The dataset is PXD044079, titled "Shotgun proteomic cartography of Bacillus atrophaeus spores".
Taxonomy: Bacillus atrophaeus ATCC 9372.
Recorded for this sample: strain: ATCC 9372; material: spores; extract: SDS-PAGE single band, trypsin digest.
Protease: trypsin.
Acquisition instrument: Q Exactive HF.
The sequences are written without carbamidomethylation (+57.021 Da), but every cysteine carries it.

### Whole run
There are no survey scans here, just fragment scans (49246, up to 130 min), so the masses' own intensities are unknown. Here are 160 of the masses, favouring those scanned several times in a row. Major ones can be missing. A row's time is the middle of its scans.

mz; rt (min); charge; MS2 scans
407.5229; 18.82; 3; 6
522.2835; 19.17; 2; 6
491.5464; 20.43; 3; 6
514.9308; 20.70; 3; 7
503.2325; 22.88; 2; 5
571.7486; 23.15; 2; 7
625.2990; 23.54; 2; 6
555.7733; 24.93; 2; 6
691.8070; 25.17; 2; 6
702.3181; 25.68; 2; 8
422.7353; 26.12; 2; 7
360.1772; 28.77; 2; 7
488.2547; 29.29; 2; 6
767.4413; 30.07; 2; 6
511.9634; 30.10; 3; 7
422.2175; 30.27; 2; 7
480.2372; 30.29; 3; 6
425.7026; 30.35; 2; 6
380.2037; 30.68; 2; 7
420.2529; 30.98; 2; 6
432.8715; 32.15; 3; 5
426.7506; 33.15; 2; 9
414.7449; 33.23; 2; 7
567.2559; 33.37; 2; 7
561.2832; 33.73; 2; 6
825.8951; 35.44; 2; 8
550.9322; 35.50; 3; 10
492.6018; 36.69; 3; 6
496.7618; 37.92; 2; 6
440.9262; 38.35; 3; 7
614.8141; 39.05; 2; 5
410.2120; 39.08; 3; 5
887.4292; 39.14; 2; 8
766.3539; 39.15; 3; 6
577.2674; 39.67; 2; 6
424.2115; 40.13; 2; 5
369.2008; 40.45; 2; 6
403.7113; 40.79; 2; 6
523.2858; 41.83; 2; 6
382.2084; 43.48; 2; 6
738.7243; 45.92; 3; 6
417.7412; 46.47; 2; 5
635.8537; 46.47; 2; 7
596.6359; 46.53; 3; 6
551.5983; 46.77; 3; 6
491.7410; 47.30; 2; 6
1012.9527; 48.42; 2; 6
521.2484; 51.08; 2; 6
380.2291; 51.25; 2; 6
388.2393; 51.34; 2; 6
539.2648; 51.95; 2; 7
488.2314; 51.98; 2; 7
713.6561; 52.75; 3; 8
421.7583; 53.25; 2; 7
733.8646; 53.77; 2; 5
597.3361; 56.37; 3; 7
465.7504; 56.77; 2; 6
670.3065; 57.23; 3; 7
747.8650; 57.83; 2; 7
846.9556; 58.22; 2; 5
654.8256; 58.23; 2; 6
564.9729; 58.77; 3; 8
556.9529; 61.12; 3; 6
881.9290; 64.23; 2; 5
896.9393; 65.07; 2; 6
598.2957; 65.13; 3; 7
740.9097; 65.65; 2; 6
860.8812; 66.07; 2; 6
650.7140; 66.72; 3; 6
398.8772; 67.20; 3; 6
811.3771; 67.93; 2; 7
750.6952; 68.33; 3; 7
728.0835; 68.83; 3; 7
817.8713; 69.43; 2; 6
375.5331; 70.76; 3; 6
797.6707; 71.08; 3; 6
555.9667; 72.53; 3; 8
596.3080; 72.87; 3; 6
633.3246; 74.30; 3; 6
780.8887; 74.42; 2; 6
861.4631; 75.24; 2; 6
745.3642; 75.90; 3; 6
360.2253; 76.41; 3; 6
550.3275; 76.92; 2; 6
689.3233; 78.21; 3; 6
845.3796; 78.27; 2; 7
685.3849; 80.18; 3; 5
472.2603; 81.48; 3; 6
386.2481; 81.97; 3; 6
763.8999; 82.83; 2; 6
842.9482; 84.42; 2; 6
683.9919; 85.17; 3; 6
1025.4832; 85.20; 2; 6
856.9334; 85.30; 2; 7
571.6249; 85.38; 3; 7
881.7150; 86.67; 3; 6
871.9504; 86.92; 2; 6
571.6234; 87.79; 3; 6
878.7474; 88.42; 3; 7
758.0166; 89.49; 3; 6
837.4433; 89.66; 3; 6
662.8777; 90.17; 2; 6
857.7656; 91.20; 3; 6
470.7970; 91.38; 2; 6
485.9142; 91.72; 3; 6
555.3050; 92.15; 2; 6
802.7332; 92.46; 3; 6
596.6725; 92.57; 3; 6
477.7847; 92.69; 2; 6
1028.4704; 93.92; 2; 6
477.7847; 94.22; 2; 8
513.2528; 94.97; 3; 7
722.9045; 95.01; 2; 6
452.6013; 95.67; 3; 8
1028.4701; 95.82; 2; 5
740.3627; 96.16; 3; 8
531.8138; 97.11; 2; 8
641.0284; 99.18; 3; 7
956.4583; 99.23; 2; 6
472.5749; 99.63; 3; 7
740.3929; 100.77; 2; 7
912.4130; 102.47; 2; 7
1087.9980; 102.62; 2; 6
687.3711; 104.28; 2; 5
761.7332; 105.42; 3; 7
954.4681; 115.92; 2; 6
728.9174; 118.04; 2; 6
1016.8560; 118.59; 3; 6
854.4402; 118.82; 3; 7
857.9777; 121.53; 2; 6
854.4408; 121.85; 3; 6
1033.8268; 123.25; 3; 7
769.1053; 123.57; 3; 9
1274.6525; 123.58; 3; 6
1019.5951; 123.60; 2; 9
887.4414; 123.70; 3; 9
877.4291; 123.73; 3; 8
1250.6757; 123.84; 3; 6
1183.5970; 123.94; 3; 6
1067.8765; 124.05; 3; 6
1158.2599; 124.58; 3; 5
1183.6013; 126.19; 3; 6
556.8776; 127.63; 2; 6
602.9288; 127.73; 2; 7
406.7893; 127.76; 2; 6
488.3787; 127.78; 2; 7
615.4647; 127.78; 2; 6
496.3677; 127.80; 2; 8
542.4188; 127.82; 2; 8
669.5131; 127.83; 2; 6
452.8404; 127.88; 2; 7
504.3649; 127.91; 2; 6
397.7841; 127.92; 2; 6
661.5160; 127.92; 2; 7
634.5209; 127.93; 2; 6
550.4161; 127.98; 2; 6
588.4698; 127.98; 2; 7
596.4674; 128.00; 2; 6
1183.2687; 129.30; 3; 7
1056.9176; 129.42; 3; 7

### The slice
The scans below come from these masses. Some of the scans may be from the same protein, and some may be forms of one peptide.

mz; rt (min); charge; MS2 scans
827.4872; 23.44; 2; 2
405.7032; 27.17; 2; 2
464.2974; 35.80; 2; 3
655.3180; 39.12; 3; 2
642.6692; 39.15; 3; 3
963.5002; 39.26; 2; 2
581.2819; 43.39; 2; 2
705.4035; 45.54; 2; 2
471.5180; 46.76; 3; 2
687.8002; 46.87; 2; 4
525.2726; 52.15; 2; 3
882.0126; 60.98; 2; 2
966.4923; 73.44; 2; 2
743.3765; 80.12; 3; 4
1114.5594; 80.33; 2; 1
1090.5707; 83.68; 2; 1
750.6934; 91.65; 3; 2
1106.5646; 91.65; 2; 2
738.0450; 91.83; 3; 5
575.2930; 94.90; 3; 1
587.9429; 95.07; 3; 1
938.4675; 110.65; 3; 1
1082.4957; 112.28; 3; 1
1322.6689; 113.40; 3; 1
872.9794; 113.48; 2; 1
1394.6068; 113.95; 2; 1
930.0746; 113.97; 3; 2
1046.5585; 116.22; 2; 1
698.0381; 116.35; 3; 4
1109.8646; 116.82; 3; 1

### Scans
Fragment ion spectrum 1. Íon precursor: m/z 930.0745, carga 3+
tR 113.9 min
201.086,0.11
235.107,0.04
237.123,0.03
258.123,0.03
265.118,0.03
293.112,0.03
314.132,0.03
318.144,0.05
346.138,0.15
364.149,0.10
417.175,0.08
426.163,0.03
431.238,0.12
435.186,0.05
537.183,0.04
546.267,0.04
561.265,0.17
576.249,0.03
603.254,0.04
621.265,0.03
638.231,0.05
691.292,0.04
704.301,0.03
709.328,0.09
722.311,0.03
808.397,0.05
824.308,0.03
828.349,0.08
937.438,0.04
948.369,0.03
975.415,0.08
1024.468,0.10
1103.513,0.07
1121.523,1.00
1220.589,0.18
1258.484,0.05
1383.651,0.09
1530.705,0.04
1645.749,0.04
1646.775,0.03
Leading candidate: EAYAWTYEEDFYVPSEVYDHFK
Confidence: 99%
Protein: Transketolase (BATR1942_06975, A0ABM5LWU4)
Ion assignments: 201.086 (b2), 235.107 (internal AY), 237.123 (internal TY-CO), 258.123 (internal AW), 265.118 (internal TY), 293.112 (internal YE), 314.132 (internal PSE), 346.138 (b3-H2O), 364.149 (b3), 417.175 (b4-H2O), 426.163 (internal DFY), 431.238 (y3), 435.186 (b4), 537.183 (internal YEED), 546.267 (y4), 561.265 (y9++), 603.254 (b5-H2O), 621.265 (b5), 691.292 (internal PSEVYD), 704.301 (b6-H2O), 709.328 (y5), 722.311 (b6), 808.397 (y6), 937.438 (y7), 1024.468 (y8), 1103.513 (y9-H2O), 1121.523 (y9), 1220.589 (y10), 1258.484 (b10), 1383.651 (y11), 1645.749 (y13)

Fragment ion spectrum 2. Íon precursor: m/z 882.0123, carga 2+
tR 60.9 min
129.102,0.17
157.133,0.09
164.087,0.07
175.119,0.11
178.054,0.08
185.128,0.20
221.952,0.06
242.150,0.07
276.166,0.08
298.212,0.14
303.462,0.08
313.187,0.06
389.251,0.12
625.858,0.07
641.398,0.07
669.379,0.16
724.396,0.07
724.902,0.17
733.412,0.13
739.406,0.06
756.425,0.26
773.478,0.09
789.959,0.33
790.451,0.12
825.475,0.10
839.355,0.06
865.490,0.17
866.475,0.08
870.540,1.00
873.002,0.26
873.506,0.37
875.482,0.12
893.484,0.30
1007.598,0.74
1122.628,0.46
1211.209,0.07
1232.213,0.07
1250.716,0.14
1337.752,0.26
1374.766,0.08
Leading candidate: LALQSKDHPTALVLTR
Confidence: 99%
Protein: Transketolase (BATR1942_06975, A0ABM5LWU4)
Ion assignments: 157.133 (a2), 175.119 (y1), 185.128 (b2), 242.150 (internal LQ), 276.166 (y2), 298.212 (b3), 313.187 (internal ALQ), 389.251 (y3), 625.858 (y11++), 641.398 (b6), 669.379 (y12++), 724.396 (y13-H2O++), 724.902 (y13-NH3++), 733.412 (y13++), 756.425 (b7), 773.478 (y7), 789.959 (y14++), 825.475 (y15++), 865.490 (a8), 870.540 (y8), 873.002 (prec-H2O++), 873.506 (prec-NH3++), 875.482 (b8-H2O), 893.484 (b8), 1007.598 (y9), 1122.628 (y10), 1250.716 (y11), 1337.752 (y12), 1374.766 (b13)

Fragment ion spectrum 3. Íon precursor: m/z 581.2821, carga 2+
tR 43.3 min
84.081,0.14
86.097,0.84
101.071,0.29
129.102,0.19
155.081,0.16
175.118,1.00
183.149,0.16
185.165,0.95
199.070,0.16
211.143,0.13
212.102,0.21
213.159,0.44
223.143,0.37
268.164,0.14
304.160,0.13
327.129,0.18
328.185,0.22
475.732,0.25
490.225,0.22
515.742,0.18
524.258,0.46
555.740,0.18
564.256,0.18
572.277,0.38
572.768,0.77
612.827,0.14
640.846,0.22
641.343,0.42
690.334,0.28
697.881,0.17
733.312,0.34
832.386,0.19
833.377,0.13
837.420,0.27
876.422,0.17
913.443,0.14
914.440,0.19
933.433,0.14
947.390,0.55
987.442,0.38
Leading candidate: NPGWFNRDR
Confidence: 90%
Protein: Transketolase (BATR1942_06975, A0ABM5LWU4)
Ion assignments: 175.118 (y1), 212.102 (b2), 475.732 (y7++), 515.742 (y8-NH3++), 524.258 (y8++), 572.277 (prec-H2O++), 572.768 (prec-NH3++), 690.334 (y5-NH3), 933.433 (y7-NH3), 987.442 (b8)

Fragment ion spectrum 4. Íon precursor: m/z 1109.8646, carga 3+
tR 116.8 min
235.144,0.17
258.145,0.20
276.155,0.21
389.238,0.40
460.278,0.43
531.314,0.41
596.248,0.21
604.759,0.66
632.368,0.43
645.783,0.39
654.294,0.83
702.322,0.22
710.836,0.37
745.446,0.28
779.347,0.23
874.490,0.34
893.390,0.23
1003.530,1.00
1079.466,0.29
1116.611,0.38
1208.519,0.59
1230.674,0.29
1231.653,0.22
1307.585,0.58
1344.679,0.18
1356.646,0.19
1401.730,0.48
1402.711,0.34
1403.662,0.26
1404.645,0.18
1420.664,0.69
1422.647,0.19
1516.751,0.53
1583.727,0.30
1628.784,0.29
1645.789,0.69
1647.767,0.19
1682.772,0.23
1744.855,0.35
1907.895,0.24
Leading candidate: QRFEAM(+15.99)NWEVLYVEDGNNIEELTAALEK
Confidence: 99%
Protein: Transketolase (BATR1942_06975, A0ABM5LWU4)
Ion assignments: 258.145 (y2-H2O), 276.155 (y2), 389.238 (y3), 460.278 (y4), 531.314 (y5), 596.248 (b9-NH3++), 604.759 (b9++), 632.368 (y6), 645.783 (b10-NH3++), 654.294 (b10++), 702.322 (b11-NH3++), 710.836 (b11++), 745.446 (y7), 779.347 (b6), 874.490 (y8), 893.390 (b7), 1003.530 (y9), 1079.466 (b8), 1116.611 (y10), 1208.519 (b9), 1230.674 (y11), 1307.585 (b10), 1344.679 (y12), 1401.730 (y13), 1403.662 (b11-NH3), 1420.664 (b11), 1516.751 (y14), 1583.727 (b12), 1628.784 (y15-NH3), 1645.789 (y15), 1682.772 (b13), 1744.855 (y16), 1907.895 (y17)

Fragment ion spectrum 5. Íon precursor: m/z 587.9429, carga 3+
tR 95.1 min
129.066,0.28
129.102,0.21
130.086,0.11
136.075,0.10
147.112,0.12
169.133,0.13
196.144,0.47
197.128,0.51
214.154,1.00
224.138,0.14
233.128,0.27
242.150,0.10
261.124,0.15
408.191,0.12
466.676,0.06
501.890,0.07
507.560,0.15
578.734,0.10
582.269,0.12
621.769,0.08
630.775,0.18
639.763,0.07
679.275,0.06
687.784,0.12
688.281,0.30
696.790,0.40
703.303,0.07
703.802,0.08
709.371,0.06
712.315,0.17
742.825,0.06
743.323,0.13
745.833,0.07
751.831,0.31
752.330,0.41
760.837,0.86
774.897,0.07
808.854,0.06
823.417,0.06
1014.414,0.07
Leading candidate: QIPYFVGGSADLAGSNK with a calcium ion in place of two protons (+37.947 Da) (unlocalised)
Confidence: 40%
Protein: Transketolase (BATR1942_06975, A0ABM5LWU4), if the peptide is right
Ion assignments: 129.066 (internal AG), 129.102 (y1-H2O), 130.086 (y1-NH3), 136.075 (imm Y), 147.112 (y1), 214.154 (a2), 224.138 (b2-H2O), 233.128 (internal PY-CO), 242.150 (b2), 261.124 (internal PY), 408.191 (internal PYF), 507.560 (y15+++), 582.269 (prec-NH3+++), 621.769 (y13-H2O++), 630.775 (y13++), 703.303 (y14-H2O++), 703.802 (y14-NH3++), 712.315 (y14++), 751.831 (y15-H2O++), 752.330 (y15-NH3++), 760.837 (y15++), 1014.414 (y11)

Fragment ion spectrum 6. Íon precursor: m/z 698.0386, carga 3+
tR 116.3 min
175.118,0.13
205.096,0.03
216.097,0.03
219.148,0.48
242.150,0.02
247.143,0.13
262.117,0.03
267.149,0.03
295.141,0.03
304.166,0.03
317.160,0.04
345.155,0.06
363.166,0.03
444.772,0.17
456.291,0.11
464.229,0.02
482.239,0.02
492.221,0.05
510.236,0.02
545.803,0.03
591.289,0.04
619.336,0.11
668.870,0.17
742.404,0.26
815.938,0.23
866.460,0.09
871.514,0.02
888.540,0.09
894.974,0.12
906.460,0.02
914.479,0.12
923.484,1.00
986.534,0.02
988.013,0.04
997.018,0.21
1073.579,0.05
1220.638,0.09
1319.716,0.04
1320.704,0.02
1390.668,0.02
Leading candidate: VFGGTFFVFSDYLRPAIR
Confidence: 99%
Protein: Transketolase (BATR1942_06975, A0ABM5LWU4)
Ion assignments: 175.118 (y1), 205.096 (internal FG), 216.097 (internal GGT), 219.148 (a2), 247.143 (b2), 262.117 (internal FGG), 267.149 (internal FF-CO), 295.141 (internal FF), 304.166 (b3), 363.166 (internal FGGT), 444.772 (y7++), 456.291 (y4), 545.803 (y9++), 591.289 (b6-H2O), 619.336 (y10++), 668.870 (y11++), 742.404 (y12++), 815.938 (y13++), 866.460 (y14++), 871.514 (y7-NH3), 888.540 (y7), 894.974 (y15++), 914.479 (y16-H2O++), 923.484 (y16++), 986.534 (y8-NH3), 988.013 (y17-H2O++), 997.018 (y17++), 1073.579 (y9-NH3), 1220.638 (y10-NH3), 1319.716 (y11-NH3)

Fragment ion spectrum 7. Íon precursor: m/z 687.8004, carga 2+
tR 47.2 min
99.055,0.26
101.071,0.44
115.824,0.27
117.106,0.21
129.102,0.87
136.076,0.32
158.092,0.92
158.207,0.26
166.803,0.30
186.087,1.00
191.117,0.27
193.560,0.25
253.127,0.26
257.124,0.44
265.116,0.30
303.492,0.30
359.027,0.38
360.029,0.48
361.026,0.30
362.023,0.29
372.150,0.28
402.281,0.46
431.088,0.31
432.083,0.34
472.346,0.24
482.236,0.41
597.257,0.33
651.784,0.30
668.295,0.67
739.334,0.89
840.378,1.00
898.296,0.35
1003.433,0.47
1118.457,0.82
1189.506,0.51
Leading candidate: NAADYTAADYSGR
Confidence: 99%
Protein: Transketolase (BATR1942_06975, A0ABM5LWU4)
Ion assignments: 136.076 (imm Y), 158.092 (a2), 186.087 (b2), 257.124 (b3), 265.116 (internal YT), 372.150 (b4), 482.236 (y4), 597.257 (y5), 668.295 (y6), 739.334 (y7), 840.378 (y8), 1003.433 (y9), 1118.457 (y10), 1189.506 (y11)

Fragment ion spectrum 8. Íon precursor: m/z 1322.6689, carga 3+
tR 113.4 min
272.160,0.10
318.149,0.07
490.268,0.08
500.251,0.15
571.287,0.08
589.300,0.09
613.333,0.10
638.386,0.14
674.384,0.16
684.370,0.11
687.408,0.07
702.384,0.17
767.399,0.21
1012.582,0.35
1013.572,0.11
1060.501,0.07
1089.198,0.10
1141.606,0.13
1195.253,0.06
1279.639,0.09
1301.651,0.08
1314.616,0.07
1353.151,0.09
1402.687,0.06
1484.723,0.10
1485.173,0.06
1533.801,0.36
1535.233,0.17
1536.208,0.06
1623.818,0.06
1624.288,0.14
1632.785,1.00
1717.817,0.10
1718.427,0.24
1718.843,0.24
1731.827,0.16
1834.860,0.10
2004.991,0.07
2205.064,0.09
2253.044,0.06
Leading candidate: LASLM(+15.99)GLPVTYVFTHDSIAVGEDGPTHEPVEQLASLR
Confidence: 90%
Protein: Transketolase (BATR1942_06975, A0ABM5LWU4)
Ion assignments: 272.160 (b3), 318.149 (internal LM(+15.99)G), 571.287 (b6-H2O), 589.300 (b6), 638.386 (b7-CH4SO), 674.384 (a7), 684.370 (b7-H2O), 687.408 (y6), 702.384 (b7), 767.399 (y14++), 1012.582 (y9), 1141.606 (y10), 1279.639 (y24++), 1353.151 (y25++), 1402.687 (y26++), 1533.801 (y14), 1623.818 (y30-H2O++), 1624.288 (y30-NH3++), 1632.785 (y30++), 1834.860 (y17), 2004.991 (y19), 2205.064 (y21)

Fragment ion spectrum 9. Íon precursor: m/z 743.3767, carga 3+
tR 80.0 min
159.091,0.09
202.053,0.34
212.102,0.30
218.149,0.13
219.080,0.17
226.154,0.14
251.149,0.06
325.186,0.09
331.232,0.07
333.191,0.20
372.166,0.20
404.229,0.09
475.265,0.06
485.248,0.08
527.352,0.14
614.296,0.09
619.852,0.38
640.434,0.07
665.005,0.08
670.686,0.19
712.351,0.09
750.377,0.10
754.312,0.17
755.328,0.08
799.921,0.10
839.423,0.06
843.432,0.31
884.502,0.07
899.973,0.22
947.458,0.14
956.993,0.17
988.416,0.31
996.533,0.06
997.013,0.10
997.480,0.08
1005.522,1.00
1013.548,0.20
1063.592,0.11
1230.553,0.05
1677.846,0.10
Leading candidate: AM(+15.99)PNLSVIRPADGNETAAAWK
Confidence: 99%
Protein: Transketolase (BATR1942_06975, A0ABM5LWU4)
Ion assignments: 159.091 (imm W), 212.102 (internal PN), 219.080 (b2), 325.186 (internal PNL), 333.191 (y2), 404.229 (y3), 475.265 (y4), 670.686 (y19+++), 750.377 (y14++), 799.921 (y15++), 843.432 (y16++), 899.973 (y17++), 947.458 (y9), 956.993 (y18++), 997.013 (y19-NH3++), 1005.522 (y19++)

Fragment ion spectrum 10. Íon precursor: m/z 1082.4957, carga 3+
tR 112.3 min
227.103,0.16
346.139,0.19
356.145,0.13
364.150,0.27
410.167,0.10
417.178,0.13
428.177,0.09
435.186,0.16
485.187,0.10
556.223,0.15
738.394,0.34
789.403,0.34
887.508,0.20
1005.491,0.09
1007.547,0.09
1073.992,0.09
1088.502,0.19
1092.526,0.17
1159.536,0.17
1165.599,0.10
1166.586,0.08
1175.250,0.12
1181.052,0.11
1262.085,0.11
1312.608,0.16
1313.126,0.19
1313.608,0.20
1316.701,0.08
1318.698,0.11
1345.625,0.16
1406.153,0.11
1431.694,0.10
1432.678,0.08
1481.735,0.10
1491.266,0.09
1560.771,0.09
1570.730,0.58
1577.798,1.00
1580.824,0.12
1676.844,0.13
Leading candidate: EAYAWTYEEDFYVPSEVYDHFKQTVK at M+1
Confidence: 90%
Protein: Transketolase (BATR1942_06975, A0ABM5LWU4)
Ion assignments: 346.139 (b3-H2O), 364.150 (b3), 417.178 (b4-H2O), 435.186 (b4), 789.403 (y13++), 887.508 (y7), 1165.599 (y9), 1262.085 (y20++), 1312.608 (y21++), 1560.771 (y13-NH3), 1577.798 (y13), 1676.844 (y14)

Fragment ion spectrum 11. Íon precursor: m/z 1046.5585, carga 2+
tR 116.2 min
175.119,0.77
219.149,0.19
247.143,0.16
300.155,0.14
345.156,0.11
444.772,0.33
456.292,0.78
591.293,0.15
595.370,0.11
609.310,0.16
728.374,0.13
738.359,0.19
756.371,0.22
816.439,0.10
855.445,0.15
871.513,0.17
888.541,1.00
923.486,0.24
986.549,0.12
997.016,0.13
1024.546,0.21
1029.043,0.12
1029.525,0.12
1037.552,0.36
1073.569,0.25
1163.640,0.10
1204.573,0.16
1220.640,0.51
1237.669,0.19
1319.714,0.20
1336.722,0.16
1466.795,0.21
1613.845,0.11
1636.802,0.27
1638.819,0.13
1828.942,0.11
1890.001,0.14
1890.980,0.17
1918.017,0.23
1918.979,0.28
The same neutral mass as scan 6, in a different charge state and at about the same time. Recurring here: that scan's b2, y1, y4, y7, y16++ and y17++.
Leading candidate: VFGGTFFVFSDYLRPAIR
Confidence: 90%
Protein: Transketolase (BATR1942_06975, A0ABM5LWU4)
Ion assignments: 175.119 (y1), 219.149 (a2), 247.143 (b2), 456.292 (y4), 591.293 (b6-H2O), 595.370 (y5-NH3), 609.310 (b6), 728.374 (a7), 738.359 (b7-H2O), 756.371 (b7), 855.445 (b8), 871.513 (y7-NH3), 888.541 (y7), 923.486 (y16++), 986.549 (y8-NH3), 997.016 (y17++), 1037.552 (prec-H2O++), 1073.569 (y9-NH3), 1204.573 (b11), 1220.640 (y10-NH3), 1237.669 (y10), 1319.714 (y11-NH3), 1336.722 (y11), 1466.795 (y12-NH3), 1613.845 (y13-NH3), 1636.802 (b14), 1828.942 (y16-NH3), 1890.001 (a17), 1918.017 (b17)

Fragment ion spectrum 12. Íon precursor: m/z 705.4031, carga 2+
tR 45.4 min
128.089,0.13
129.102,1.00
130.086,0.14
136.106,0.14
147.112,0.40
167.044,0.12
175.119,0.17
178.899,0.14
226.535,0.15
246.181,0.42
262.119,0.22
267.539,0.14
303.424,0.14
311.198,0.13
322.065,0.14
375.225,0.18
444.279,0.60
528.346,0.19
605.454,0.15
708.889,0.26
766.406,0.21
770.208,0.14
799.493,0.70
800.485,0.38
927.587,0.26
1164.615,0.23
Leading candidate: (-17.03)-QNEKKPTLIEVK
Confidence: 99%
Protein: Transketolase (BATR1942_06975, A0ABM5LWU4)
Ion assignments: 129.102 (y1-H2O), 130.086 (y1-NH3), 147.112 (y1), 246.181 (y2), 375.225 (y3), 528.346 (y9++), 799.493 (y7), 927.587 (y8), 1164.615 (b10)

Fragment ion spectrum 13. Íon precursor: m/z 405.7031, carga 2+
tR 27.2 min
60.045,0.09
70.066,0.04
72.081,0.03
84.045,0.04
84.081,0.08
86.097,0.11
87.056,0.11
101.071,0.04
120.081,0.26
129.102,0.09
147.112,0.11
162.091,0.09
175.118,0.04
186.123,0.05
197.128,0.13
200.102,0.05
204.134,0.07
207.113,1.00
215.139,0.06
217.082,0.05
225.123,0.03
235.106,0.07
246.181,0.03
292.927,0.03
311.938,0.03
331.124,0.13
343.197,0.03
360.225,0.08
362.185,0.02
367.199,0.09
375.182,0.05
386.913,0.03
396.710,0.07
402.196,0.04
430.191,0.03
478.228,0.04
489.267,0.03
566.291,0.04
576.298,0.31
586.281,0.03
Leading candidate: SFSENVK
Confidence: 99%
Protein: Transketolase (BATR1942_06975, A0ABM5LWU4)
Ion assignments: 60.045 (a1), 72.081 (imm V), 84.045 (imm E-H2O), 84.081 (imm K-NH3), 87.056 (imm N), 120.081 (imm F), 129.102 (y1-H2O), 147.112 (y1), 207.113 (a2), 217.082 (internal SE), 235.106 (b2), 246.181 (y2), 331.124 (internal SEN), 343.197 (y3-NH3), 360.225 (y3), 362.185 (y6++), 430.191 (internal SENV), 489.267 (y4), 576.298 (y5)

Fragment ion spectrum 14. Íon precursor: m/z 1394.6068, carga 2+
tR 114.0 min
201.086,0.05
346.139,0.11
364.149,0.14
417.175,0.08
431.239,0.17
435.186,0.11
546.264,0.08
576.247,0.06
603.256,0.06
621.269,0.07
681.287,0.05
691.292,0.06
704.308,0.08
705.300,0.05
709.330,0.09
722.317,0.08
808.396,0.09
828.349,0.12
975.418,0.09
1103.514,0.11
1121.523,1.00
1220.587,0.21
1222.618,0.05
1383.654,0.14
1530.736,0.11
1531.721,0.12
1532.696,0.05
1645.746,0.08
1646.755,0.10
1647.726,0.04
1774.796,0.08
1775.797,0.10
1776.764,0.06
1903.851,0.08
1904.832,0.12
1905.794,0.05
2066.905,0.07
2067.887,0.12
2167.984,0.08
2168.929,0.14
The same neutral mass as scan 1, in a different charge state and at about the same time. Recurring here: scan 1's y3, y4, y5, y6, y9, y10, y11 and y13.
Leading candidate: EAYAWTYEEDFYVPSEVYDHFK
Confidence: 99%
Protein: Transketolase (BATR1942_06975, A0ABM5LWU4)
Ion assignments: 201.086 (b2), 346.139 (b3-H2O), 364.149 (b3), 417.175 (b4-H2O), 431.239 (y3), 435.186 (b4), 546.264 (y4), 603.256 (b5-H2O), 621.269 (b5), 691.292 (internal PSEVYD), 704.308 (b6-H2O), 709.330 (y5), 722.317 (b6), 808.396 (y6), 1103.514 (y9-H2O), 1121.523 (y9), 1220.587 (y10), 1383.654 (y11), 1530.736 (y12), 1645.746 (y13), 1646.755 (y13 iso1), 1774.796 (y14), 1775.797 (y14 iso1), 1903.851 (y15), 2066.905 (y16)

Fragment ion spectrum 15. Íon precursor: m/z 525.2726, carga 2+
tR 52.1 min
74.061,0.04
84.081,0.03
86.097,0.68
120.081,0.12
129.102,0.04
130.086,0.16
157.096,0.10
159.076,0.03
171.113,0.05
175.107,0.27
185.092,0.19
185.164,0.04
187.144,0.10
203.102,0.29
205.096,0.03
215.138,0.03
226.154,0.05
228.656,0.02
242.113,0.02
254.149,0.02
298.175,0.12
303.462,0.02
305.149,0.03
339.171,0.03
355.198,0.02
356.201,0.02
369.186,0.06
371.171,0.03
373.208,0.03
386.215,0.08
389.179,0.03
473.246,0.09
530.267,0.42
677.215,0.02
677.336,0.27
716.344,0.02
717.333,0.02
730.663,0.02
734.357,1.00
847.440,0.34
Leading candidate: TTIGFGSPNR
Confidence: 99%
Protein: Transketolase (BATR1942_06975, A0ABM5LWU4)
Ion assignments: 74.061 (a1), 86.097 (imm L/I), 120.081 (imm F), 171.113 (internal IG), 175.107 (a2), 185.092 (b2-H2O), 187.144 (internal TI-CO), 203.102 (b2), 205.096 (internal GF), 215.138 (internal TI), 242.113 (internal GSP), 298.175 (b3-H2O), 339.171 (y6++), 355.198 (b4-H2O), 369.186 (y3-NH3), 373.208 (b4), 386.215 (y3), 389.179 (internal FGSP), 473.246 (y4), 530.267 (y5), 677.336 (y6), 716.344 (y7-H2O), 717.333 (y7-NH3), 734.357 (y7), 847.440 (y8)

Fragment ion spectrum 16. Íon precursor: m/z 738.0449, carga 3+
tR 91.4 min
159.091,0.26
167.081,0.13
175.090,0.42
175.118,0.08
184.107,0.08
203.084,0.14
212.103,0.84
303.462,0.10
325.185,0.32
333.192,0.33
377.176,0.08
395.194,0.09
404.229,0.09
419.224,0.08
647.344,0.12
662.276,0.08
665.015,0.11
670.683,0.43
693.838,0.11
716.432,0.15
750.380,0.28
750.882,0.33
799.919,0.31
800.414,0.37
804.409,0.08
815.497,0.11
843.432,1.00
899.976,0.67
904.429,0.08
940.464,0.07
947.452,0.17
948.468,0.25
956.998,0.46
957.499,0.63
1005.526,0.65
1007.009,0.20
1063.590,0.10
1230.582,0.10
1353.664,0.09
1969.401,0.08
Compared with scan 9, this peptide measures about 16.00 Da lighter. Recurring here: scan 9's y9, y14++, y15++, y16++, y17++, y18++, y19++ and y19+++. Moved by the same mass: scan 9's b2 to 203.084.
Leading candidate: AMPNLSVIRPADGNETAAAWK
Confidence: 99%
Protein: Transketolase (BATR1942_06975, A0ABM5LWU4)
Ion assignments: 159.091 (imm W), 175.090 (a2), 184.107 (internal PN-CO), 203.084 (b2), 212.103 (internal PN), 325.185 (internal PNL), 333.192 (y2), 404.229 (y3), 647.344 (y6), 670.683 (y19+++), 693.838 (y13++), 750.380 (y14++), 750.882 (y14++ iso1), 799.919 (y15++), 800.414 (y15++ iso1), 843.432 (y16++), 899.976 (y17++), 940.464 (b19++), 947.452 (y9), 948.468 (y18-NH3++), 956.998 (y18++), 957.499 (y18++ iso1), 1005.526 (y19++), 1230.582 (y12)

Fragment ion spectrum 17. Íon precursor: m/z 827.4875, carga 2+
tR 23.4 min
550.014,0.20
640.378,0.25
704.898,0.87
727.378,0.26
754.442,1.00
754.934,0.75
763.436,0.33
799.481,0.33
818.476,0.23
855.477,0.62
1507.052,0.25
Leading candidate: ARQNEKKPTLIEVK
Confidence: 90%
Protein: Transketolase (BATR1942_06975, A0ABM5LWU4)
Ion assignments: 640.378 (b11++), 704.898 (b12++), 727.378 (b6), 754.442 (b13++), 799.481 (y7), 818.476 (prec-H2O++), 855.477 (b7)

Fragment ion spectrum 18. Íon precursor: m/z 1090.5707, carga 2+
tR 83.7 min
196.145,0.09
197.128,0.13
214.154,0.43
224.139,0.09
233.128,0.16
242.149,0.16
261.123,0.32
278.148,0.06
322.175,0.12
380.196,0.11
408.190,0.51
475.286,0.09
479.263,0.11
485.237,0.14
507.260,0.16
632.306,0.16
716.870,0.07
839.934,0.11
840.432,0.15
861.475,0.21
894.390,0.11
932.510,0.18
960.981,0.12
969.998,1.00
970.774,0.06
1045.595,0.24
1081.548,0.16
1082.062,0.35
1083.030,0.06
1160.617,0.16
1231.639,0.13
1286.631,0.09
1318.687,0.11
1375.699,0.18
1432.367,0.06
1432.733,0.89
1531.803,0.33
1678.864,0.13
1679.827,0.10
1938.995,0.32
Leading candidate: QIPYFVGGSADLAGSNKTNIK
Confidence: 99%
Protein: Transketolase (BATR1942_06975, A0ABM5LWU4)
Ion assignments: 214.154 (a2), 224.139 (b2-H2O), 233.128 (internal PY-CO), 242.149 (b2), 261.123 (internal PY), 322.175 (b3-NH3), 408.190 (internal PYF), 475.286 (y4), 485.237 (b4-NH3), 507.260 (internal PYFV), 632.306 (b5-NH3), 716.870 (y15++), 839.934 (y17++), 840.432 (y17++ iso1), 861.475 (y8), 932.510 (y9), 960.981 (b19++), 969.998 (y19++), 1045.595 (y10), 1081.548 (prec-H2O++), 1082.062 (prec-NH3++), 1160.617 (y11), 1318.687 (y13), 1375.699 (y14), 1432.733 (y15), 1531.803 (y16), 1678.864 (y17), 1938.995 (y19)

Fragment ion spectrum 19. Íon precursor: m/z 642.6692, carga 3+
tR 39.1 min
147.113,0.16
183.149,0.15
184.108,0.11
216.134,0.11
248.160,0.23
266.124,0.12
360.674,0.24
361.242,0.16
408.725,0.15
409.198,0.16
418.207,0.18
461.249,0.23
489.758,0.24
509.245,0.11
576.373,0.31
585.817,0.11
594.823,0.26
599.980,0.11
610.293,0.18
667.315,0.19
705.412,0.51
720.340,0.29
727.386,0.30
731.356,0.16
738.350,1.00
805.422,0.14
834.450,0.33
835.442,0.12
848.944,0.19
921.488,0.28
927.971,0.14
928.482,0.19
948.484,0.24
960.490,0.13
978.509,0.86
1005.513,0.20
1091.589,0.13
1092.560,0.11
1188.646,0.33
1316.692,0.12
Leading candidate: AGTSGVHGAPLGSEESKLTK
Confidence: 99%
Protein: Transketolase (BATR1942_06975, A0ABM5LWU4)
Ion assignments: 147.113 (y1), 216.134 (internal SK), 248.160 (y2), 266.124 (internal HGA), 360.674 (b9-H2O++), 361.242 (y3), 408.725 (y7-H2O++), 409.198 (b10-H2O++), 418.207 (b10++), 461.249 (y8++), 489.758 (y9++), 576.373 (y5), 585.817 (y11-H2O++), 594.823 (y11++), 599.980 (y18+++), 610.293 (b7), 667.315 (b8), 705.412 (y6), 720.340 (b9-H2O), 727.386 (y14++), 738.350 (b9), 805.422 (y16++), 834.450 (y7), 848.944 (y17++), 921.488 (y8), 927.971 (y19++), 948.484 (b11), 960.490 (y9-H2O), 978.509 (y9), 1005.513 (b12), 1091.589 (y10), 1092.560 (b13), 1188.646 (y11), 1316.692 (y13)

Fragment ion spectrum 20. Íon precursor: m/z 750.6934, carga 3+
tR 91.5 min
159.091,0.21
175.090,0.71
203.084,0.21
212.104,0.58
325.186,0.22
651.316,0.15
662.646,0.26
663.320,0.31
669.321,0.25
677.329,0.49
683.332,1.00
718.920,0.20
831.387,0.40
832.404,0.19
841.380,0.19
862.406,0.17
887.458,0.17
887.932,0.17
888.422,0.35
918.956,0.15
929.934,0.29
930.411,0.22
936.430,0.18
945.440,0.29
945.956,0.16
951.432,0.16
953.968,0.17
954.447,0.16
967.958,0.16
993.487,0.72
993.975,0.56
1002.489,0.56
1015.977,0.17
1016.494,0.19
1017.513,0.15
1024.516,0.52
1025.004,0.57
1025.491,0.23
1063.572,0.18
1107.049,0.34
Leading candidate: AMPNLSVIRPADGNETAAAWK with a calcium ion in place of two protons (+37.947 Da); the site is not settled
Confidence: 40%
Protein: Transketolase (BATR1942_06975, A0ABM5LWU4), if the peptide is right
Ion assignments: 159.091 (imm W), 175.090 (a2), 203.084 (b2), 862.406 (y16++), 888.422 (b17++), 918.956 (y17++), 1015.977 (y19-NH3++), 1024.516 (y19++)

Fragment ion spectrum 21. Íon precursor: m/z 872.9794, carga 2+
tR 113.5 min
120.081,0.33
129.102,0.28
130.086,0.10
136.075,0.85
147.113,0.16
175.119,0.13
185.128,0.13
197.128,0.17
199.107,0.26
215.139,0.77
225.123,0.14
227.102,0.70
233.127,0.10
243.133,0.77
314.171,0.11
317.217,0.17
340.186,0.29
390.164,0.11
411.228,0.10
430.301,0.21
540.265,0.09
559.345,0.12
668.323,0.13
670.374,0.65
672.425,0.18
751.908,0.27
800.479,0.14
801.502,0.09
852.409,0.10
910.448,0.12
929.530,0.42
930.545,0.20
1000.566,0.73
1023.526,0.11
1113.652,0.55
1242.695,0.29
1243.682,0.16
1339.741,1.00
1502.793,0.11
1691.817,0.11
Leading candidate: EIYPELAEQLELGIK
Confidence: 90%
Protein: Transketolase (BATR1942_06975, A0ABM5LWU4)
Ion assignments: 129.102 (y1-H2O), 130.086 (y1-NH3), 136.075 (imm Y), 147.113 (y1), 185.128 (internal LA), 199.107 (internal PE-CO), 215.139 (a2), 225.123 (b2-H2O), 227.102 (internal PE), 243.133 (b2), 314.171 (internal ELA), 317.217 (y3), 340.186 (internal PEL), 390.164 (internal YPE), 430.301 (y4), 540.265 (internal PELAE), 559.345 (y5), 668.323 (internal PELAEQ), 670.374 (y12++), 672.425 (y6), 751.908 (y13++), 800.479 (y7), 929.530 (y8), 1000.566 (y9), 1113.652 (y10), 1242.695 (y11), 1339.741 (y12), 1502.793 (y13)

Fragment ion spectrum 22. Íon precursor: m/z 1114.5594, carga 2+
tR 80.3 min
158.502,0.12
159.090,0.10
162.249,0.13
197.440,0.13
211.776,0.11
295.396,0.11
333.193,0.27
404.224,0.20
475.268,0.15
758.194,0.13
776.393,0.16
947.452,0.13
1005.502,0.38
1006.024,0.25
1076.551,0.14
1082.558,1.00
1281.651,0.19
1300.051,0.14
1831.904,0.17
The same neutral mass as scan 9, in a different charge state and at about the same time. Shared peaks include scan 9's y2, y3, y4 and y9.
Leading candidate: AM(+15.99)PNLSVIRPADGNETAAAWK
Confidence: 90%
Protein: Transketolase (BATR1942_06975, A0ABM5LWU4)
Ion assignments: 159.090 (imm W), 333.193 (y2), 404.224 (y3), 475.268 (y4), 776.393 (y7), 947.452 (y9), 1082.558 (prec-CH4SO++), 1281.651 (b12)

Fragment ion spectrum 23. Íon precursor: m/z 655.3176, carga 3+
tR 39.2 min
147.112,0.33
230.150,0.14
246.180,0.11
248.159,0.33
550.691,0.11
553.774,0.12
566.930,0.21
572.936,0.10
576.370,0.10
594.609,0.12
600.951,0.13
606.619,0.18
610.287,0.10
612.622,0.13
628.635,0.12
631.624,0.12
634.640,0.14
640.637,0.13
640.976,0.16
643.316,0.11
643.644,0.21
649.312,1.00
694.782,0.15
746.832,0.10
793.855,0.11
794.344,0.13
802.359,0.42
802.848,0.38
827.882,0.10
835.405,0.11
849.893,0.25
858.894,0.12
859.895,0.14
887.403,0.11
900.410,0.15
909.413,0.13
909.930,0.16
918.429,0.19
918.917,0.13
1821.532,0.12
Leading candidate: AGTSGVHGAPLGSEESKLTK, carrying a calcium ion in place of two protons (+37.947 Da) at an undetermined site
Confidence: 40%
Protein: Transketolase (BATR1942_06975, A0ABM5LWU4), if the peptide is right
Ion assignments: 147.112 (y1), 230.150 (y2-H2O), 248.159 (y2), 576.370 (y5), 610.287 (b7), 649.312 (y12++), 694.782 (b15++), 793.855 (b17-NH3++), 802.359 (b17++), 835.405 (b10), 849.893 (b18-H2O++), 858.894 (b18++), 900.410 (b19-H2O++), 909.413 (b19++), 909.930 (y18-NH3++), 918.429 (y18++)

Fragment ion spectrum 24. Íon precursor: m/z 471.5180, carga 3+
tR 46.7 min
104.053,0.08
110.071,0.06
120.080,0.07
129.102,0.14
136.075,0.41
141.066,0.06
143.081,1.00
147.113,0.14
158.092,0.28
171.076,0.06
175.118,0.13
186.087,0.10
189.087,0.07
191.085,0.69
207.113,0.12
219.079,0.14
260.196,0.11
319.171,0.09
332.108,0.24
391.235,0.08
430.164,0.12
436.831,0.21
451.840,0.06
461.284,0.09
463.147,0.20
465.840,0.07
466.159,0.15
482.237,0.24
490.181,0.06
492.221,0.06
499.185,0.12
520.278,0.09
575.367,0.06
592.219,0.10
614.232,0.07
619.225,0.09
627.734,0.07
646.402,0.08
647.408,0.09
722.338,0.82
Leading candidate: NAADYTAADYSGR, carrying a calcium ion in place of two protons (+37.947 Da) at an undetermined site
Confidence: 40%
Protein: Transketolase (BATR1942_06975, A0ABM5LWU4), if the peptide is right
Ion assignments: 136.075 (imm Y), 158.092 (a2), 175.118 (y1), 186.087 (b2), 319.171 (y3), 465.840 (prec-NH3+++), 482.237 (y4), 614.232 (y11++)

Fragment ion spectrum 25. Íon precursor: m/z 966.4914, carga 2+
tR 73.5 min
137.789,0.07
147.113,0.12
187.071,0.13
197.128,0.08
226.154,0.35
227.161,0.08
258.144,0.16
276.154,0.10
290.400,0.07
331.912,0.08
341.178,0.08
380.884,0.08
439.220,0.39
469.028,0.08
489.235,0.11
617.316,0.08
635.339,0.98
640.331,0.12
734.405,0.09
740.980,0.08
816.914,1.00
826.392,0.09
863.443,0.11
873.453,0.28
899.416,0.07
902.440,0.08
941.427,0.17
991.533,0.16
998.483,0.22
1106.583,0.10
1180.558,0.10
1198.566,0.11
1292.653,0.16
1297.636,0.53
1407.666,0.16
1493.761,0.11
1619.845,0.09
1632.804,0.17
Leading candidate: GELPKDWDKEVPVYEK
Confidence: 99%
Protein: Transketolase (BATR1942_06975, A0ABM5LWU4)
Ion assignments: 147.113 (y1), 187.071 (b2), 197.128 (internal VP), 226.154 (internal PK), 258.144 (y2-H2O), 276.154 (y2), 341.178 (internal PKD), 439.220 (y3), 489.235 (internal PVYE), 635.339 (y5), 640.331 (b6), 734.405 (y6), 816.914 (y13++), 863.443 (y7), 873.453 (y14++), 941.427 (b8), 991.533 (y8), 1106.583 (y9), 1180.558 (b10-H2O), 1198.566 (b10), 1292.653 (y10), 1297.636 (b11), 1407.666 (y11), 1493.761 (b13), 1632.804 (y13)

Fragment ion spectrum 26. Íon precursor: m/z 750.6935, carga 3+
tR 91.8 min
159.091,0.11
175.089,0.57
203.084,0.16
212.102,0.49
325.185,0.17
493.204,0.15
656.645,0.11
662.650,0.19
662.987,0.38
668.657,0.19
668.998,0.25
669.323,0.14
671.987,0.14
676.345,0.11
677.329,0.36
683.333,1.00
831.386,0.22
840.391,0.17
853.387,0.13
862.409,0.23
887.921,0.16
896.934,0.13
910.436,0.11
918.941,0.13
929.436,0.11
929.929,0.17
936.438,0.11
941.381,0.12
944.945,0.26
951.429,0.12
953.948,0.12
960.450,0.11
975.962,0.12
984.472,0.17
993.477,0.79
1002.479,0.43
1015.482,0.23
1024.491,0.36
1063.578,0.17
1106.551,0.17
Leading candidate: AMPNLSVIRPADGNETAAAWK with a calcium ion in place of two protons (+37.947 Da) (unlocalised)
Confidence: 40%
Protein: Transketolase (BATR1942_06975, A0ABM5LWU4), if the peptide is right
Ion assignments: 159.091 (imm W), 175.089 (a2), 203.084 (b2), 325.185 (internal PNL), 493.204 (y9++), 683.333 (y19+++), 853.387 (y16-H2O++), 862.409 (y16++), 910.436 (y17-NH3++), 918.941 (y17++), 975.962 (y18++), 1015.482 (y19-H2O++), 1024.491 (y19++)

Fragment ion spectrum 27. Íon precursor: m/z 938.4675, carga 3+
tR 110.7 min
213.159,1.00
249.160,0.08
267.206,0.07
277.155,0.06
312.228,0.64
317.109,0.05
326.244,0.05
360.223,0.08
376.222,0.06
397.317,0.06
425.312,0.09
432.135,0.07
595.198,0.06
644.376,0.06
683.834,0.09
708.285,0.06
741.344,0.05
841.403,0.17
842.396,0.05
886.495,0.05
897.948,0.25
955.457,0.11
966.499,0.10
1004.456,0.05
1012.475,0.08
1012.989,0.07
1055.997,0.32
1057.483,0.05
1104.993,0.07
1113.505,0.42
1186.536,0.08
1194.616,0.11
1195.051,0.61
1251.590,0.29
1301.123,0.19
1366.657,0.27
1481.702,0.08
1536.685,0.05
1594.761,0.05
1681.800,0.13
Leading candidate: LVVLYDSNDISLDGDLDRSFSENVK
Confidence: 99%
Protein: Transketolase (BATR1942_06975, A0ABM5LWU4)
Ion assignments: 213.159 (b2), 249.160 (internal LY-CO), 277.155 (internal LY), 312.228 (b3), 317.109 (internal DSN), 360.223 (y3), 376.222 (internal VLY), 397.317 (a4), 425.312 (b4), 432.135 (internal DSND), 683.834 (y12++), 741.344 (y13++), 841.403 (y15++), 897.948 (y16++), 955.457 (y17++), 966.499 (y8), 1012.475 (y18++), 1055.997 (y19++), 1104.993 (y20-NH3++), 1113.505 (y20++), 1186.536 (y21-NH3++), 1194.616 (y10), 1195.051 (y21++), 1251.590 (y22++), 1301.123 (y23++), 1366.657 (y12), 1481.702 (y13), 1594.761 (y14), 1681.800 (y15)

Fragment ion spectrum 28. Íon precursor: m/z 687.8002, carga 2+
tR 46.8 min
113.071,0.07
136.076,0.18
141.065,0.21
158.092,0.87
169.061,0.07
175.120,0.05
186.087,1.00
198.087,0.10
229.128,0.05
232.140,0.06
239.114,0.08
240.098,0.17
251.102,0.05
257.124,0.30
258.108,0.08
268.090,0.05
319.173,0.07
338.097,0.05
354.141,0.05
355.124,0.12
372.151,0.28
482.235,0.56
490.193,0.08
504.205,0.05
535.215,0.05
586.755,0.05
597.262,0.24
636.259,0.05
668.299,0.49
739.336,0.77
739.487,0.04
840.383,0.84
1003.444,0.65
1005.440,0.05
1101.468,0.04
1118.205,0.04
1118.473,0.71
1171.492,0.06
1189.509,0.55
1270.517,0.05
The same precursor as scan 7 and at about the same time. The peaks in common include that scan's y4, y5, y6, y7, y8, y9, y10 and y11.
Leading candidate: NAADYTAADYSGR
Confidence: 99%
Protein: Transketolase (BATR1942_06975, A0ABM5LWU4)
Ion assignments: 136.076 (imm Y), 158.092 (a2), 169.061 (b2-NH3), 175.120 (y1), 186.087 (b2), 229.128 (a3), 232.140 (y2), 239.114 (b3-H2O), 240.098 (b3-NH3), 251.102 (internal YS), 257.124 (b3), 258.108 (internal AAD), 319.173 (y3), 354.141 (b4-H2O), 355.124 (b4-NH3), 372.151 (b4), 482.235 (y4), 535.215 (b5), 597.262 (y5), 636.259 (b6), 668.299 (y6), 739.336 (y7), 840.383 (y8), 1003.444 (y9), 1118.473 (y10), 1171.492 (y11-H2O), 1189.509 (y11)

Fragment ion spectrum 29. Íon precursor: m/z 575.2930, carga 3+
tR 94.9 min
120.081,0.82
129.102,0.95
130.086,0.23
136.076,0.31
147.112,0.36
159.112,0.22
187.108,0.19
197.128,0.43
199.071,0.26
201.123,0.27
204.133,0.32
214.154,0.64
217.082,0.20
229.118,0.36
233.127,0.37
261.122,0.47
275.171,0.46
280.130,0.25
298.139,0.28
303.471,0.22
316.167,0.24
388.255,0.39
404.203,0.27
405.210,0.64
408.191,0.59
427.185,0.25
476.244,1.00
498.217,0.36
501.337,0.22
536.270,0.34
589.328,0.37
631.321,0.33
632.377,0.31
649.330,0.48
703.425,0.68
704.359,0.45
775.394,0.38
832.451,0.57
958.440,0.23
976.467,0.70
Compared with scan 18, the neutral mass is about 456.27 Da lighter. Moved by the same mass: that scan's y8 to 405.210 (y4 here), y9 to 476.244 (y5 here), y10 to 589.328 (y6 here), y11 to 704.359 (y7 here), y15 to 976.467 (y11 here).
Leading candidate: QIPYFVGGSADLAGSNK
Confidence: 99%
Protein: Transketolase (BATR1942_06975, A0ABM5LWU4)
Ion assignments: 120.081 (imm F), 129.102 (y1-H2O), 130.086 (y1-NH3), 136.076 (imm Y), 147.112 (y1), 201.123 (internal DL-CO), 214.154 (a2), 229.118 (internal DL), 233.127 (internal PY-CO), 261.122 (internal PY), 405.210 (y4), 408.191 (internal PYF), 476.244 (y5), 589.328 (y6), 631.321 (b5-H2O), 649.330 (b5), 704.359 (y7), 775.394 (y8), 976.467 (y11)

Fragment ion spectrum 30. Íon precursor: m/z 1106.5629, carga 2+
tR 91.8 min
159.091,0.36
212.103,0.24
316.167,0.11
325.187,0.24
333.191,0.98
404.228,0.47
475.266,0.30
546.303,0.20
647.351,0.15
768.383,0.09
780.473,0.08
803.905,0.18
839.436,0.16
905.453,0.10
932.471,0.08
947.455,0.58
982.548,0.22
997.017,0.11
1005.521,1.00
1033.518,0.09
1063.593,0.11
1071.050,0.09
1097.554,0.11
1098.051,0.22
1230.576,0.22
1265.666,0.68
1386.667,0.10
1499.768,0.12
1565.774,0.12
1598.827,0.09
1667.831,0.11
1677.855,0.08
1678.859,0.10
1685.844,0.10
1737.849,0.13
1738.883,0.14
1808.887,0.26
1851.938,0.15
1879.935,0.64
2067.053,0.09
The same neutral mass as scan 16, in a different charge state and at about the same time. The peaks in common include that scan's y2, y3, y6, y9, y12 and y19++.
Leading candidate: AMPNLSVIRPADGNETAAAWK
Confidence: 99%
Protein: Transketolase (BATR1942_06975, A0ABM5LWU4)
Ion assignments: 159.091 (imm W), 212.103 (internal PN), 316.167 (y2-NH3), 325.187 (internal PNL), 333.191 (y2), 404.228 (y3), 475.266 (y4), 546.303 (y5), 647.351 (y6), 947.455 (y9), 982.548 (b9), 997.017 (y19-NH3++), 1005.521 (y19++), 1033.518 (b20++), 1071.050 (y20++), 1097.554 (prec-H2O++), 1098.051 (prec-NH3++), 1230.576 (y12), 1265.666 (b12), 1386.667 (y13), 1499.768 (y14), 1565.774 (b15), 1598.827 (y15), 1667.831 (y16-H2O), 1685.844 (y16), 1737.849 (b17), 1808.887 (b18), 1851.938 (a19), 1879.935 (b19)

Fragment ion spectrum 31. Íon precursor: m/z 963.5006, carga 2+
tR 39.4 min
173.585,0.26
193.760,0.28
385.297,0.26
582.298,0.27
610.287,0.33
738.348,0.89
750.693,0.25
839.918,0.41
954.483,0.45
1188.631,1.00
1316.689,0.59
Same neutral mass as scan 19, at another charge and at about the same time. The peaks in common include that scan's b7, b9, y11 and y13.
Leading candidate: AGTSGVHGAPLGSEESKLTK
Confidence: 60%
Protein: Transketolase (BATR1942_06975, A0ABM5LWU4), if the peptide is right
Ion assignments: 610.287 (b7), 738.348 (b9), 839.918 (b18++), 954.483 (prec-H2O++), 1188.631 (y11), 1316.689 (y13)

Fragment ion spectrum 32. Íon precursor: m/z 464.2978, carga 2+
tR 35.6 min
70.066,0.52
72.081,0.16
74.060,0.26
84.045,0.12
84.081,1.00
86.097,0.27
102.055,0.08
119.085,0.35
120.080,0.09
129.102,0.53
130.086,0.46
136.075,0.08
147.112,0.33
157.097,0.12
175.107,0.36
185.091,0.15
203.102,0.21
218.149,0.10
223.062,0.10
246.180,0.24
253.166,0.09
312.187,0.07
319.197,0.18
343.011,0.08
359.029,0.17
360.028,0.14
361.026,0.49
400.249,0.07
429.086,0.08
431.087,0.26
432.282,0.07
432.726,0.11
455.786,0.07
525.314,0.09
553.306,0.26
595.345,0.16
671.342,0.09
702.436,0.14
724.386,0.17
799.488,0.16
Against scan 12, this peptide measures about 482.21 Da lighter. Shared peaks include that scan's y1, y2 and y7.
Leading candidate: KPTLIEVK
Confidence: 99%
Protein: Transketolase (BATR1942_06975, A0ABM5LWU4)
Ion assignments: 70.066 (imm P), 72.081 (imm V), 74.060 (imm T), 84.045 (imm E-H2O), 84.081 (imm K-NH3), 86.097 (imm L/I), 102.055 (imm E), 129.102 (y1-H2O), 130.086 (y1-NH3), 147.112 (y1), 246.180 (y2), 400.249 (y7++), 455.786 (prec-NH3++), 702.436 (y6), 799.488 (y7)

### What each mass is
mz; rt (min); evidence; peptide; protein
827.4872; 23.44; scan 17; ARQNEKKPTLIEVK; Transketolase (A0ABM5LWU4)
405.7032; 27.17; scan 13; SFSENVK; Transketolase (A0ABM5LWU4)
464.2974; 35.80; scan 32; KPTLIEVK; Transketolase (A0ABM5LWU4)
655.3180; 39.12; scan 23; AGTSGVHGAPLGSEESKLTK + a calcium ion in place of two protons (+37.947 Da) (site open) (only a guess); Transketolase (A0ABM5LWU4), if the peptide is right
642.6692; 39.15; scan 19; AGTSGVHGAPLGSEESKLTK; Transketolase (A0ABM5LWU4)
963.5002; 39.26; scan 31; AGTSGVHGAPLGSEESKLTK (uncertain); Transketolase (A0ABM5LWU4), if the peptide is right
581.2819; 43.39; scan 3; NPGWFNRDR; Transketolase (A0ABM5LWU4)
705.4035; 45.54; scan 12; (-17.03)-QNEKKPTLIEVK; Transketolase (A0ABM5LWU4)
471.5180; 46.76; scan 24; NAADYTAADYSGR plus a calcium ion in place of two protons (+37.947 Da), site not determined (only a guess); Transketolase (A0ABM5LWU4), if the peptide is right
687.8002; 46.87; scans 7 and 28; NAADYTAADYSGR; Transketolase (A0ABM5LWU4)
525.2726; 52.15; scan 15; TTIGFGSPNR; Transketolase (A0ABM5LWU4)
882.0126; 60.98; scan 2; LALQSKDHPTALVLTR; Transketolase (A0ABM5LWU4)
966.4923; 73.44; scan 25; GELPKDWDKEVPVYEK; Transketolase (A0ABM5LWU4)
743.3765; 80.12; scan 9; AM(+15.99)PNLSVIRPADGNETAAAWK; Transketolase (A0ABM5LWU4)
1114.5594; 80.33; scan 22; AM(+15.99)PNLSVIRPADGNETAAAWK; Transketolase (A0ABM5LWU4)
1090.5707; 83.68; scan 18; QIPYFVGGSADLAGSNKTNIK; Transketolase (A0ABM5LWU4)
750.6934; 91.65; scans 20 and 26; AMPNLSVIRPADGNETAAAWK plus a calcium ion in place of two protons (+37.947 Da), site not determined (only a guess); Transketolase (A0ABM5LWU4), if the peptide is right
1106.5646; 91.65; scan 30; AMPNLSVIRPADGNETAAAWK; Transketolase (A0ABM5LWU4)
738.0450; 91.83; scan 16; AMPNLSVIRPADGNETAAAWK; Transketolase (A0ABM5LWU4)
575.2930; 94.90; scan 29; QIPYFVGGSADLAGSNK; Transketolase (A0ABM5LWU4)
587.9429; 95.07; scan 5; QIPYFVGGSADLAGSNK + a calcium ion in place of two protons (+37.947 Da) (site open) (only a guess); Transketolase (A0ABM5LWU4), if the peptide is right
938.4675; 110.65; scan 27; LVVLYDSNDISLDGDLDRSFSENVK; Transketolase (A0ABM5LWU4)
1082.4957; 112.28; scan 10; EAYAWTYEEDFYVPSEVYDHFKQTVK at M+1; Transketolase (A0ABM5LWU4)
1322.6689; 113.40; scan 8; LASLM(+15.99)GLPVTYVFTHDSIAVGEDGPTHEPVEQLASLR; Transketolase (A0ABM5LWU4)
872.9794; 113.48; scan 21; EIYPELAEQLELGIK; Transketolase (A0ABM5LWU4)
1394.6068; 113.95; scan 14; EAYAWTYEEDFYVPSEVYDHFK; Transketolase (A0ABM5LWU4)
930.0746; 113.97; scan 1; EAYAWTYEEDFYVPSEVYDHFK; Transketolase (A0ABM5LWU4)
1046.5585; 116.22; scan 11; VFGGTFFVFSDYLRPAIR; Transketolase (A0ABM5LWU4)
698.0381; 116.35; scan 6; VFGGTFFVFSDYLRPAIR; Transketolase (A0ABM5LWU4)
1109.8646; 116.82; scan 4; QRFEAM(+15.99)NWEVLYVEDGNNIEELTAALEK; Transketolase (A0ABM5LWU4)

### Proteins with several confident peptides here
- Scans 1, 2, 3, 4, 6, 7, 8, 9, 10, 11, 12, 13, 14, 15, 16, 17, 18, 19, 21, 22, 25, 27, 28, 29, 30 and 32: 20 peptides of Transketolase (BATR1942_06975, A0ABM5LWU4). These scans cover residues 52-60, 179-301, 320-350, 370-403 and 429-520 of its 667 residues. Scans 5, 20, 23, 24, 26 and 31 may belong here too.